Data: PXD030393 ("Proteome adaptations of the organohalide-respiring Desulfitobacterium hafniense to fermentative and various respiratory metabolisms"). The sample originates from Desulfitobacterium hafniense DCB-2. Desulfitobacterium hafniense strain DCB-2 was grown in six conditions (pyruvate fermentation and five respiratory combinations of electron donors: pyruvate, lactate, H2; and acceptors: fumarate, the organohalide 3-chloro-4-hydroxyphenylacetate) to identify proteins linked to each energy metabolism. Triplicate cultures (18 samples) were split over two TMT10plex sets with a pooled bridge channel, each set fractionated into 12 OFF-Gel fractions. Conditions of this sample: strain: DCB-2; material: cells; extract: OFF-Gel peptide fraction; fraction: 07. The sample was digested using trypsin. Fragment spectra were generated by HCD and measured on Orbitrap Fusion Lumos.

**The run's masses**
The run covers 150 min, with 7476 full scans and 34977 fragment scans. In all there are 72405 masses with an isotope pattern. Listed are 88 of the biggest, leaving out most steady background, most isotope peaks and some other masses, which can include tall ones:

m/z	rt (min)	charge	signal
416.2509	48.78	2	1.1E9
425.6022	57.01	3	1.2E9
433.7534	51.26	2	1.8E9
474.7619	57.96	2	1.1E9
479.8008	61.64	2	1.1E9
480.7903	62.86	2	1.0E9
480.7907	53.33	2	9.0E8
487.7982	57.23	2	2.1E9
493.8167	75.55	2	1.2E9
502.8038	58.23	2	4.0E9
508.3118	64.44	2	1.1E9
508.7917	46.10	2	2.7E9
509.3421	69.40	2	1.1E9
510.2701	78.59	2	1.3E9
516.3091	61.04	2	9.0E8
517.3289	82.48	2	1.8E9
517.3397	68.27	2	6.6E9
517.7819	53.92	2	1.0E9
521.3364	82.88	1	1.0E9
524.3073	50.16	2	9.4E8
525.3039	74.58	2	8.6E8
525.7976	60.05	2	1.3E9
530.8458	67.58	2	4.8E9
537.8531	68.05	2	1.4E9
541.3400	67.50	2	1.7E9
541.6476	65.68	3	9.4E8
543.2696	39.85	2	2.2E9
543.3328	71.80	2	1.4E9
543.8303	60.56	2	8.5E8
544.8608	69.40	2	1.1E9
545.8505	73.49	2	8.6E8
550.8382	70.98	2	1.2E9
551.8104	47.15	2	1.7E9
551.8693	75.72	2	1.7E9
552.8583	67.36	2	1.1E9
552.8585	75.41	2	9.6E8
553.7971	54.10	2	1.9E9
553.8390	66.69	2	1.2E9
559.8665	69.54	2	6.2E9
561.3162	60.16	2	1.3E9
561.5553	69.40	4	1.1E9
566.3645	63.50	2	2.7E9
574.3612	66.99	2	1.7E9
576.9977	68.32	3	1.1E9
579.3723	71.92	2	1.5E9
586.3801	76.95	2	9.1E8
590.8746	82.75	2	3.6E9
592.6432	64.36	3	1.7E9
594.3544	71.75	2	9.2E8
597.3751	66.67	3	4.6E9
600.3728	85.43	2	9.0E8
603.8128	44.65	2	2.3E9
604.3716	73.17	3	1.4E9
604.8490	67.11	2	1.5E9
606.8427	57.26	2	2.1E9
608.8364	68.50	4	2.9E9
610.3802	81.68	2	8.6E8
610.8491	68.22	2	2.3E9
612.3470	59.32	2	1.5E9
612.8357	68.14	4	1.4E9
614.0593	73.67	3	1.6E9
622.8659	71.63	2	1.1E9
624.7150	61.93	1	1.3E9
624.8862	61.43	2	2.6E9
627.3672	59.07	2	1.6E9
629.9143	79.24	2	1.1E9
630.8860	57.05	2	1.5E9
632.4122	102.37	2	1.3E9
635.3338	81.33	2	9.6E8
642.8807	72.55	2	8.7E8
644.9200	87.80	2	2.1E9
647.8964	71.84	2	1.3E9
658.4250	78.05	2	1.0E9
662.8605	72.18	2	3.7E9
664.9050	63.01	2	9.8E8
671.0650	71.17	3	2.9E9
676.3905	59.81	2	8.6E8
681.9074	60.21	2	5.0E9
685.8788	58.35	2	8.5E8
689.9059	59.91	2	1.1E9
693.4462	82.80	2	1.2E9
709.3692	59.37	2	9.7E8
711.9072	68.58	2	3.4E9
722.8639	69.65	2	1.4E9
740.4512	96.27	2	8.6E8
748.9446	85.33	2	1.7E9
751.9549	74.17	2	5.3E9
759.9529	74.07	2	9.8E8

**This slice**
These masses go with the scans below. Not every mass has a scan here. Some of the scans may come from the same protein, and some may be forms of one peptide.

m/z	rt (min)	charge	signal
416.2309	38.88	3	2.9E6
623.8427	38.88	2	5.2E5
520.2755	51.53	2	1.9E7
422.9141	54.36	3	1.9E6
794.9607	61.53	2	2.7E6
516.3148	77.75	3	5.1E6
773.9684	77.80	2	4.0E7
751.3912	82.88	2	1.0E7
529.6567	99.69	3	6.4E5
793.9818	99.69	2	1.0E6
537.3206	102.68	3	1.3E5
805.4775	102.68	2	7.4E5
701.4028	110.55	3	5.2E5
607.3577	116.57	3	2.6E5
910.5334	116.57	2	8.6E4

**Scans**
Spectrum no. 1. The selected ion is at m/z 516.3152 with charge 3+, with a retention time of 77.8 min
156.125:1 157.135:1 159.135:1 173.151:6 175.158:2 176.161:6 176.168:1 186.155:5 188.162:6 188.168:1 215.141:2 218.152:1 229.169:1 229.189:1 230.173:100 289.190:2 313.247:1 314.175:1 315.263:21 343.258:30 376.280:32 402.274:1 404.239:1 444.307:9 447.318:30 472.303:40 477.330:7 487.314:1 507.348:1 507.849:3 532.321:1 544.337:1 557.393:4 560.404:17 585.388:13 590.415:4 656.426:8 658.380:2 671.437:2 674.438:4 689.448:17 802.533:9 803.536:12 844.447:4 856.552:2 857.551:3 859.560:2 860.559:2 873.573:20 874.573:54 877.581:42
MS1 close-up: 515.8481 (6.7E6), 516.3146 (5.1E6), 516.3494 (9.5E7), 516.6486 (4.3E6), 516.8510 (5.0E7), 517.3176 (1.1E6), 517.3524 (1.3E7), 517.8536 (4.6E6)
Assignment: (+229.16)-ISGGNEGIITK(+229.16) [0.99]
Source protein: Swt1-like HEPN domain-containing protein (Dhaf_0639, B8FV58)
Fragment annotation: 376.280 y1, 477.330 y2, 590.415 y3, 343.258 b1, 487.314 b3, 544.337 b4, 658.380 b5, 844.447 b7, 315.263 a1, 230.173 cleaved tag

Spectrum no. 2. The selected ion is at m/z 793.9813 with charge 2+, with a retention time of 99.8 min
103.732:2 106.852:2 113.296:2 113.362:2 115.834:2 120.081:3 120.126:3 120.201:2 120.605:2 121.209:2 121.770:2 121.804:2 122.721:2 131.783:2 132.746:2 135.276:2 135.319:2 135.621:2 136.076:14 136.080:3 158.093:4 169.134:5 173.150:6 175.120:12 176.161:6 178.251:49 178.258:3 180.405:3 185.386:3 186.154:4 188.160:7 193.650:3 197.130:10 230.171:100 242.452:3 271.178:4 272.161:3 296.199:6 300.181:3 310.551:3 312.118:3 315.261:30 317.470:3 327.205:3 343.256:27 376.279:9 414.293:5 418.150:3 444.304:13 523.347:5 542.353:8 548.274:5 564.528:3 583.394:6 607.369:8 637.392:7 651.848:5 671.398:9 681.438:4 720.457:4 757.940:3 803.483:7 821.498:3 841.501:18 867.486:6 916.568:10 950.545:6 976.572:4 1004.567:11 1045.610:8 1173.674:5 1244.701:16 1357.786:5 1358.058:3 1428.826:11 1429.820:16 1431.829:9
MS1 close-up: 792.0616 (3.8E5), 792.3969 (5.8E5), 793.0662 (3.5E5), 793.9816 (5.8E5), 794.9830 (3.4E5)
Assignment: (+229.16)-IAQELGYPVVIR [0.99]
Source protein: Carbamoyl-phosphate synthase, large subunit (Dhaf_0352, B8G1P6)
Fragment annotation: 175.120 y1, 583.394 y5, 803.483 y7, 916.568 y8, 1045.610 y9, 1173.674 y10, 1244.701 y11, 343.256 b1, 414.293 b2, 542.353 b3, 671.398 b4, 841.501 b6, 1004.567 b7, 158.093 y1-NH3, 271.178 y2-NH3, 315.261 a1, 976.572 a7, 296.199 int. PVV, 136.076 immonium Y, 230.171 cleaved tag

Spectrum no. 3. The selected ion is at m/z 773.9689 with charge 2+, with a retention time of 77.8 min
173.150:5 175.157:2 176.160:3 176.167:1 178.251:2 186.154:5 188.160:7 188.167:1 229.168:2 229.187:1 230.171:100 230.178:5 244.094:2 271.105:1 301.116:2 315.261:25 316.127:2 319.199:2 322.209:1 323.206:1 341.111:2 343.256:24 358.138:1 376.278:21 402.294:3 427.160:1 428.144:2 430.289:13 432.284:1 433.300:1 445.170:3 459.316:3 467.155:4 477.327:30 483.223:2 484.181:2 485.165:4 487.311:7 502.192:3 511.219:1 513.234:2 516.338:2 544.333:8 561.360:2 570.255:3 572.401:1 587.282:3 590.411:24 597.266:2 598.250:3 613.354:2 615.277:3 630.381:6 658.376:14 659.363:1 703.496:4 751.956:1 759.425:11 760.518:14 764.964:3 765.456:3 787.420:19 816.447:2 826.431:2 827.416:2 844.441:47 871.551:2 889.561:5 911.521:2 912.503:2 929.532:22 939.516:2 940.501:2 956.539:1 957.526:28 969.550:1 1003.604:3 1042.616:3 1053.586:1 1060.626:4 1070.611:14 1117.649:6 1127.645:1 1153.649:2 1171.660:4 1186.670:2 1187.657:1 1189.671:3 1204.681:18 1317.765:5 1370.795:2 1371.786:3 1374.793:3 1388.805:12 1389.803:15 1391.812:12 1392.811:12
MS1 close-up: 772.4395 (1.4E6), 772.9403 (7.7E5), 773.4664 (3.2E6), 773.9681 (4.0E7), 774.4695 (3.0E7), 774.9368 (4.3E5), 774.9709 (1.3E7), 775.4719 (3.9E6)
The same neutral mass as scan 1, at another charge and at about the same time. The peaks in common include scan 1's b1, b3, b4, b5, b7, y1, y2 and y3.
Assignment: (+229.16)-ISGGNEGIITK(+229.16) [0.99]
Source protein: Swt1-like HEPN domain-containing protein (Dhaf_0639, B8FV58)
Fragment annotation: 376.278 y1, 477.327 y2, 590.411 y3, 703.496 y4, 760.518 y5, 889.561 y6, 1003.604 y7, 1060.626 y8, 1117.649 y9, 1204.681 y10, 343.256 b1, 430.289 b2, 487.311 b3, 544.333 b4, 658.376 b5, 787.420 b6, 844.441 b7, 957.526 b8, 1070.611 b9, 1171.660 b10, 572.401 y3-H2O, 871.551 y6-H2O, 1042.616 y8-H2O, 1186.670 y10-H2O, 1187.657 y10-NH3, 826.431 b7-H2O, 827.416 b7-NH3, 939.516 b8-H2O, 940.501 b8-NH3, 1053.586 b9-NH3, 1153.649 b10-H2O, 315.261 a1, 402.294 a2, 459.316 a3, 516.338 a4, 630.381 a5, 759.425 a6, 816.447 a7, 929.532 a8, 764.964 precursor-H2O++, 765.456 precursor-NH3++, 244.094 int. NE, 301.116 int. GNE, 316.127 int. SGGN, 358.138 int. GGNE, 230.171 cleaved tag

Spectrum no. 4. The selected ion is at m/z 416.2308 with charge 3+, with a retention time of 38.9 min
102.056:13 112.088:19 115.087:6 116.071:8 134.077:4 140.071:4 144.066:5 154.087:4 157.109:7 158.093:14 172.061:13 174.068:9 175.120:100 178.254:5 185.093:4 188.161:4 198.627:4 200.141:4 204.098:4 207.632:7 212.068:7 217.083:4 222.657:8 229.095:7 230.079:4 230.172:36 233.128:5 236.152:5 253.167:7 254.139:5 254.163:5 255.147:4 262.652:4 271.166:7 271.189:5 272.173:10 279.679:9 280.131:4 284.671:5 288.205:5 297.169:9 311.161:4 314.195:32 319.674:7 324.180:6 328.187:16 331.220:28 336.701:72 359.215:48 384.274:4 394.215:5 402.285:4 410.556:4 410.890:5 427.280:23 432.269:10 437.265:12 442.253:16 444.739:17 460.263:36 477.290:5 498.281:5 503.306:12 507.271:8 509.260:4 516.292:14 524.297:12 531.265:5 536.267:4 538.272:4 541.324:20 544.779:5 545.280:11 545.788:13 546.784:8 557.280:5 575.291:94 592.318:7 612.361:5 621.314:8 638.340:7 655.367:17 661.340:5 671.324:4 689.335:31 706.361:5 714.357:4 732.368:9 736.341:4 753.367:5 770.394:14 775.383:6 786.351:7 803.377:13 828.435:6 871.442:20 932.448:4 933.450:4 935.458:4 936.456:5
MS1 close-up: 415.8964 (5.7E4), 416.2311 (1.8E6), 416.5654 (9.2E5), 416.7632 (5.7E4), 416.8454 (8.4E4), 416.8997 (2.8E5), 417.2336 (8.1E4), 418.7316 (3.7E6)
Assignment: (+229.16)-ETDNNLRR [0.99]
Source protein: Swt1-like HEPN domain-containing protein (Dhaf_0639, B8FV58)
Fragment annotation: 175.120 y1, 331.220 y2, 222.657 y3++, 279.679 y4++, 336.701 y5++, 394.215 y6++, 444.739 y7++, 359.215 b1, 460.263 b2, 575.291 b3, 689.335 b4, 803.377 b5, 157.109 y1-H2O, 158.093 y1-NH3, 314.195 y2-NH3, 427.280 y3-NH3, 541.324 y4-NH3, 271.166 y4-NH3++, 655.367 y5-NH3, 328.187 y5-NH3++, 770.394 y6-NH3, 871.442 y7-NH3, 442.253 b2-H2O, 557.280 b3-H2O, 671.324 b4-H2O, 786.351 b5-NH3, 432.269 a2, 661.340 a4, 775.383 a5, 410.556 precursor-NH3+++, 217.083 int. TD, 229.095 int. NN, 230.079 int. DN, 498.281 int. NNLR, 102.056 immonium E, 112.088 immonium R-NH3, 230.172 cleaved tag, 410.890 precursor-NH3+++ M+1

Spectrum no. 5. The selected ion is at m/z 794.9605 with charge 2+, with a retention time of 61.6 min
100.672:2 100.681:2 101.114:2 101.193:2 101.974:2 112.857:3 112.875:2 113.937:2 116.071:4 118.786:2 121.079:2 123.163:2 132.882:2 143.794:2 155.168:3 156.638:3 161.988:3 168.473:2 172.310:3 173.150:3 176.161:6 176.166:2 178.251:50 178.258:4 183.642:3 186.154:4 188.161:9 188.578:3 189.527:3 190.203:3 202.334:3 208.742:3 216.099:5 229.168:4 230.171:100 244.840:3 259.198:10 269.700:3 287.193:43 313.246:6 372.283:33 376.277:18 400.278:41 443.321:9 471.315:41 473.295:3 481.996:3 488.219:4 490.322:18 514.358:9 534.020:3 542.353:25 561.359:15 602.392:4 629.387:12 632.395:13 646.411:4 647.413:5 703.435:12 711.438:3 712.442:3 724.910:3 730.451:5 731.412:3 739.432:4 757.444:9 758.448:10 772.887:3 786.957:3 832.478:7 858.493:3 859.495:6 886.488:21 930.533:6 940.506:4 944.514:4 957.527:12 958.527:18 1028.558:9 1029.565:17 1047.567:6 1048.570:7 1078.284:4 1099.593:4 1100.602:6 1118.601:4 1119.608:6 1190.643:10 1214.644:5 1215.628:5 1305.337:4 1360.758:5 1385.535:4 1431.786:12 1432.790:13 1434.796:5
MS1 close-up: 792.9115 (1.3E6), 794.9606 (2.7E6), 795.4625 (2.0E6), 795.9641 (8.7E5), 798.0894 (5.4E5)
Assignment: (+229.16)-GIAASQEAAANK(+229.16) [0.99]
Source protein: Carbamoyl-phosphate synthase, large subunit (Dhaf_0352, B8G1P6)
Fragment annotation: 376.277 y1, 490.322 y2, 561.359 y3, 632.395 y4, 703.435 y5, 832.478 y6, 1047.567 y8, 1118.601 y9, 287.193 b1, 400.278 b2, 471.315 b3, 542.353 b4, 629.387 b5, 757.444 b6, 886.488 b7, 957.527 b8, 1028.558 b9, 1099.593 b10, 473.295 y2-NH3, 1029.565 y8-H2O, 1100.602 y9-H2O, 739.432 b6-H2O, 940.506 b8-NH3, 259.198 a1, 372.283 a2, 443.321 a3, 514.358 a4, 858.493 a7, 216.099 int. SQ, 230.171 cleaved tag, 1048.570 y8 M+1

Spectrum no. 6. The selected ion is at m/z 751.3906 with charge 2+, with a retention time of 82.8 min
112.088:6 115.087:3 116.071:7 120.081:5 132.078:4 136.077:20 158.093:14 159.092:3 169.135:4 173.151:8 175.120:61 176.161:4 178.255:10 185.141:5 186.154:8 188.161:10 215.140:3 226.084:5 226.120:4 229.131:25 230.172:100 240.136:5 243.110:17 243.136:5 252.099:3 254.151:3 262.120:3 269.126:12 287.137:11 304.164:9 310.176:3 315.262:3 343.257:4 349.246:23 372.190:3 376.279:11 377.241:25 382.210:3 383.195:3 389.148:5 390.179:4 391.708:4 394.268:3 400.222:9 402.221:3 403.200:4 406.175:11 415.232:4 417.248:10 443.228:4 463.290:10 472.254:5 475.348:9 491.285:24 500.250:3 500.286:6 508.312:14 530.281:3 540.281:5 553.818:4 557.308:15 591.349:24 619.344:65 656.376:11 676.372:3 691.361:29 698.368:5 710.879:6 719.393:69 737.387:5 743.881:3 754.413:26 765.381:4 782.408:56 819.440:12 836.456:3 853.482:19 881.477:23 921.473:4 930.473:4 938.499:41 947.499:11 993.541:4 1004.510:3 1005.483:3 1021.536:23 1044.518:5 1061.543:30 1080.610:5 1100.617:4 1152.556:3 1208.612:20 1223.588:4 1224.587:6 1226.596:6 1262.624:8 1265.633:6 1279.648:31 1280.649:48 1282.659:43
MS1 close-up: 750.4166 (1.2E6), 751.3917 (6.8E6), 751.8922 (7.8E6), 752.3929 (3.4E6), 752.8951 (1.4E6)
Assignment: (+229.16)-FNQYVGM(+15.99)IER [0.99]
Source protein: Swt1-like HEPN domain-containing protein (Dhaf_0639, B8FV58)
Fragment annotation: 175.120 y1, 304.164 y2, 417.248 y3, 377.241 b1, 491.285 b2, 619.344 b3, 782.408 b4, 881.477 b5, 938.499 b6, 158.093 y1-NH3, 287.137 y2-NH3, 400.222 y3-NH3, 500.286 y4-CH4SO, 557.308 y5-CH4SO, 656.376 y6-CH4SO, 819.440 y7-CH4SO, 947.499 y8-CH4SO, 1061.543 y9-CH4SO, 765.381 b4-NH3, 921.473 b6-NH3, 1021.536 b7-CH4SO, 349.246 a1, 463.290 a2, 591.349 a3, 754.413 a4, 853.482 a5, 719.393 precursor-CH4SO++, 406.175 int. NQY, 112.088 immonium R-NH3, 120.081 immonium F, 136.077 immonium Y, 230.172 cleaved tag

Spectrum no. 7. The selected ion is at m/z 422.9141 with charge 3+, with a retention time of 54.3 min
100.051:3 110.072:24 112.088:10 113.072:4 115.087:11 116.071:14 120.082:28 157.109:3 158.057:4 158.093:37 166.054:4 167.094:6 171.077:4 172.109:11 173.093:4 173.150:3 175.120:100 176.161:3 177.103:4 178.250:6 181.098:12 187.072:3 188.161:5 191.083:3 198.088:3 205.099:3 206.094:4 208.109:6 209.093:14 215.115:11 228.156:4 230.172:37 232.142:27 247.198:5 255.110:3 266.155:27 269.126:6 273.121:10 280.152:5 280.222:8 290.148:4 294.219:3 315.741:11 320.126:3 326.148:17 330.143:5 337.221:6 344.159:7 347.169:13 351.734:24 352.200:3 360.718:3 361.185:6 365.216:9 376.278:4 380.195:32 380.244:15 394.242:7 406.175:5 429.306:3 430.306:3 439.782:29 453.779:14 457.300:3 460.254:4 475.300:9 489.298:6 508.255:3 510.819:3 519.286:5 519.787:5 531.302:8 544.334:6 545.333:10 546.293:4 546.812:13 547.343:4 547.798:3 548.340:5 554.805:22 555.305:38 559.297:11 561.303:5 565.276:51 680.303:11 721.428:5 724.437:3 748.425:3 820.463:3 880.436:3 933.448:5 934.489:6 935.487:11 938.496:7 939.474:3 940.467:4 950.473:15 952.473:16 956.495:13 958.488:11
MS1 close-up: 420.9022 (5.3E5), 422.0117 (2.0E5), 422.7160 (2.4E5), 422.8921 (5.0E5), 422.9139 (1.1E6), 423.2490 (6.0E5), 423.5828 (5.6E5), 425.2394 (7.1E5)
Assignment: (+229.16)-K(+229.16)DGFADR [0.99]
Source protein: Carbamoyl-phosphate synthase, large subunit (Dhaf_0352, B8G1P6)
Fragment annotation: 175.120 y1, 290.148 y2, 361.185 y3, 181.098 y3++, 508.255 y4, 565.276 y5, 680.303 y6, 294.219 b1++, 351.734 b2++, 380.244 b3++, 453.779 b4++, 489.298 b5++, 546.812 b6++, 157.109 y1-H2O, 158.093 y1-NH3, 273.121 y2-NH3, 344.159 y3-NH3, 320.126 int. DGF, 112.088 immonium R-NH3, 120.082 immonium F, 230.172 cleaved tag

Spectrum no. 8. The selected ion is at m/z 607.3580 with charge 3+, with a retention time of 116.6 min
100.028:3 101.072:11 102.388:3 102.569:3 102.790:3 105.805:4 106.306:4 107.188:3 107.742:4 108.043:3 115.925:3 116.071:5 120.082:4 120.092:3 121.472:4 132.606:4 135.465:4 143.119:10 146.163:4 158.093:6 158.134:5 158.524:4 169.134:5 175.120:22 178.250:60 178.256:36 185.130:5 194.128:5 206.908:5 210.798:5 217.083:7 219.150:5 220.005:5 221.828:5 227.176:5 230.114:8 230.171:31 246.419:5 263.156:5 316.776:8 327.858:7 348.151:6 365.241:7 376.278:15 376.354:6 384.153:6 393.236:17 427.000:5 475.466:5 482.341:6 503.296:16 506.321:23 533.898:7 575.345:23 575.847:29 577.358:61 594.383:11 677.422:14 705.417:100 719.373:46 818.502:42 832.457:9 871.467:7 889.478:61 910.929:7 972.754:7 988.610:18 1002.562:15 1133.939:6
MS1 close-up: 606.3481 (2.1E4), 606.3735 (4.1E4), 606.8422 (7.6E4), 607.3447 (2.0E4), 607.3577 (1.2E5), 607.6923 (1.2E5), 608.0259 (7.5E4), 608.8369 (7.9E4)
Assignment: (+229.16)-YLAQLLGISETQVR [0.99]
Source protein: Carbamoyl-phosphate synthase, large subunit (Dhaf_0352, B8G1P6)
Fragment annotation: 175.120 y1, 503.296 y4, 719.373 y6, 832.457 y7, 889.478 y8, 1002.562 y9, 393.236 b1, 506.321 b2, 577.358 b3, 705.417 b4, 818.502 b5, 988.610 b7, 158.093 y1-NH3, 871.467 y8-H2O, 365.241 a1, 677.422 a4, 185.130 int. LA, 217.083 int. SE, 227.176 int. LL, 230.114 int. TQ, 101.072 immonium Q, 230.171 cleaved tag

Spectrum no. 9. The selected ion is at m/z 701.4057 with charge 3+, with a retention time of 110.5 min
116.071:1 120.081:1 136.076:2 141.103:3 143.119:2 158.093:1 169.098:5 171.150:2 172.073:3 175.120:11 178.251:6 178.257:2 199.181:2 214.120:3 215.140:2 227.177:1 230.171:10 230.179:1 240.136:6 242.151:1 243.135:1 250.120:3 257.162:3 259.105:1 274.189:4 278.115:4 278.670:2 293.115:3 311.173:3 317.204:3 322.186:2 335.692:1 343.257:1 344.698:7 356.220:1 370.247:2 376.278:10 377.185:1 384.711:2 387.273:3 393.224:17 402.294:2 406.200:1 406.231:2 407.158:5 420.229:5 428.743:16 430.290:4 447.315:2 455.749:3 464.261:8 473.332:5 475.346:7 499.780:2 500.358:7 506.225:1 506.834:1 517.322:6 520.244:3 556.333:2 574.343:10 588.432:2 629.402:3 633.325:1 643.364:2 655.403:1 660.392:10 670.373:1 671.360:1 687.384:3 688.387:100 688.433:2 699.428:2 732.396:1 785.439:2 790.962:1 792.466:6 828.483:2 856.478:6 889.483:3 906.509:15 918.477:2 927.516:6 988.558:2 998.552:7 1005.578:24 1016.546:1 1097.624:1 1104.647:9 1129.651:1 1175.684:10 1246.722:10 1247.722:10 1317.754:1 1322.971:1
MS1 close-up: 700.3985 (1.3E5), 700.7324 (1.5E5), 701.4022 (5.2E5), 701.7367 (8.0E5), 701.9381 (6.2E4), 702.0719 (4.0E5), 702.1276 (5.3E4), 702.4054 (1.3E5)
Assignment: unassigned

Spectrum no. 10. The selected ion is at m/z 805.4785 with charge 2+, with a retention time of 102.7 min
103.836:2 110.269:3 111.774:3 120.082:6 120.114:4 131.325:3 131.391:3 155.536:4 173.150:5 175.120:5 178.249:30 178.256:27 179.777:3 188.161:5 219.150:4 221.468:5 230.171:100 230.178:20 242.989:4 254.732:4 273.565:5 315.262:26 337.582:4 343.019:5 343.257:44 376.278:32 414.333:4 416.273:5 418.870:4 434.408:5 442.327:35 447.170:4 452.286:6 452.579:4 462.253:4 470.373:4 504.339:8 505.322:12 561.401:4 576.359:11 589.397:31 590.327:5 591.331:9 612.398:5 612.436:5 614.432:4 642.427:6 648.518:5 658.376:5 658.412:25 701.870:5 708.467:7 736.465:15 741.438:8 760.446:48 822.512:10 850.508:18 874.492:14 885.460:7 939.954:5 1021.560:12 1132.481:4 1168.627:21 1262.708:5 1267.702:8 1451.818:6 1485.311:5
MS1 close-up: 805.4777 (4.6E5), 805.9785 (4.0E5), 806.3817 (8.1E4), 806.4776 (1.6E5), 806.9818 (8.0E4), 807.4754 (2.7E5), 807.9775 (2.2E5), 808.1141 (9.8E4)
Assignment: (+229.16)-IVFFNPSAEK(+229.16) [0.99]
Source protein: PAS modulated sigma54 specific transcriptional regulator, Fis family (Dhaf_2866, B8FXH0)
Fragment annotation: 376.278 y1, 505.322 y2, 576.359 y3, 760.446 y5, 874.492 y6, 1021.560 y7, 1168.627 y8, 1267.702 y9, 343.257 b1, 442.327 b2, 589.397 b3, 736.465 b4, 850.508 b5, 315.262 a1, 414.333 a2, 561.401 a3, 708.467 a4, 822.512 a5, 120.082 immonium F, 230.171 cleaved tag

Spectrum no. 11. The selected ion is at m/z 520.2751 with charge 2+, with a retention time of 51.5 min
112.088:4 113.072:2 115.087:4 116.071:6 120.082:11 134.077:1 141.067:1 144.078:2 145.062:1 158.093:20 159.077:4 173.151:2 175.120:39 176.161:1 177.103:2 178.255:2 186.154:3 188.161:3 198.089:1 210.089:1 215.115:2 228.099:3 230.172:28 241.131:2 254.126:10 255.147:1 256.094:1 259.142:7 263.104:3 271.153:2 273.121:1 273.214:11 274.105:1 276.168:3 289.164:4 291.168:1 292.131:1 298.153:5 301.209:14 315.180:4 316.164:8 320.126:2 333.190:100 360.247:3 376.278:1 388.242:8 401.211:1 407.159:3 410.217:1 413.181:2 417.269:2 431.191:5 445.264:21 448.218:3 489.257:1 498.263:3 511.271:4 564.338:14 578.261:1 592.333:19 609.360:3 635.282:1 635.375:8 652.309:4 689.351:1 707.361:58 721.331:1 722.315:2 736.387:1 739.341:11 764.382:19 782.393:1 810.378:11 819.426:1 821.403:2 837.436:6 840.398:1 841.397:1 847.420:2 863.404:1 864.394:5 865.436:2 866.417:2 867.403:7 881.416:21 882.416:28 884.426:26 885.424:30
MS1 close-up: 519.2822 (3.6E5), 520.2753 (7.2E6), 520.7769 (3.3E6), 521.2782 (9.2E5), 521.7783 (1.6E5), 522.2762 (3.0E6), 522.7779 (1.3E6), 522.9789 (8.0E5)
Assignment: (+229.16)-ASGFDGTR [0.99]
Source protein: Swt1-like HEPN domain-containing protein (Dhaf_0639, B8FV58)
Fragment annotation: 175.120 y1, 276.168 y2, 333.190 y3, 448.218 y4, 652.309 y6, 739.341 y7, 301.209 b1, 388.242 b2, 445.264 b3, 592.333 b4, 707.361 b5, 764.382 b6, 865.436 b7, 158.093 y1-NH3, 259.142 y2-NH3, 315.180 y3-H2O, 316.164 y3-NH3, 431.191 y4-NH3, 578.261 y5-NH3, 635.282 y6-NH3, 721.331 y7-H2O, 722.315 y7-NH3, 689.351 b5-H2O, 847.420 b7-H2O, 273.214 a1, 360.247 a2, 417.269 a3, 564.338 a4, 736.387 a6, 837.436 a7, 511.271 precursor-H2O++, 141.067 int. GT-H2O, 145.062 int. SG, 159.077 int. GT, 256.094 int. DGT-H2O, 263.104 int. FD, 274.105 int. DGT, 292.131 int. SGF, 320.126 int. GFD, 407.159 int. SGFD, 112.088 immonium R-NH3, 120.082 immonium F, 230.172 cleaved tag

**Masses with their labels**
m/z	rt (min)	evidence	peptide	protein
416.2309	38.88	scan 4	(+229.16)-ETDNNLRR	Swt1-like HEPN domain-containing protein (B8FV58)
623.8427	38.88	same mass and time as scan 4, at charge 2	(+229.16)-ETDNNLRR	Swt1-like HEPN domain-containing protein (B8FV58)
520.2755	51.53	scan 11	(+229.16)-ASGFDGTR	Swt1-like HEPN domain-containing protein (B8FV58)
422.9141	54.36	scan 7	(+229.16)-K(+229.16)DGFADR	Carbamoyl-phosphate synthase, large subunit (B8G1P6)
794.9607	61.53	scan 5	(+229.16)-GIAASQEAAANK(+229.16)	Carbamoyl-phosphate synthase, large subunit (B8G1P6)
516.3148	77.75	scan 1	(+229.16)-ISGGNEGIITK(+229.16)	Swt1-like HEPN domain-containing protein (B8FV58)
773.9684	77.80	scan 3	(+229.16)-ISGGNEGIITK(+229.16)	Swt1-like HEPN domain-containing protein (B8FV58)
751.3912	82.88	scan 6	(+229.16)-FNQYVGM(+15.99)IER	Swt1-like HEPN domain-containing protein (B8FV58)
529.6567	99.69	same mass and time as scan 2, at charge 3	(+229.16)-IAQELGYPVVIR	Carbamoyl-phosphate synthase, large subunit (B8G1P6)
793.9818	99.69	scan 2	(+229.16)-IAQELGYPVVIR	Carbamoyl-phosphate synthase, large subunit (B8G1P6)
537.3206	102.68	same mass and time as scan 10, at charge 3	(+229.16)-IVFFNPSAEK(+229.16)	PAS modulated sigma54 specific transcriptional regulator, Fis family (B8FXH0)
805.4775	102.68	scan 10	(+229.16)-IVFFNPSAEK(+229.16)	PAS modulated sigma54 specific transcriptional regulator, Fis family (B8FXH0)
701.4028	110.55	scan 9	unknown	-
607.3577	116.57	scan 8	(+229.16)-YLAQLLGISETQVR	Carbamoyl-phosphate synthase, large subunit (B8G1P6)
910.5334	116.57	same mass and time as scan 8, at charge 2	(+229.16)-YLAQLLGISETQVR	Carbamoyl-phosphate synthase, large subunit (B8G1P6)

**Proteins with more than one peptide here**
- Scans 1, 3, 4, 6 and 11: 4 peptides of Swt1-like HEPN domain-containing protein (Dhaf_0639, B8FV58). These scans cover residues 834-841, 878-888, 964-971 and 977-986 of its 1137 residues.
- Scans 2, 5, 7 and 8: 4 peptides of Carbamoyl-phosphate synthase, large subunit (Dhaf_0352, B8G1P6). These scans cover residues 158-169, 490-510 and 1050-1061 of its 1075 residues.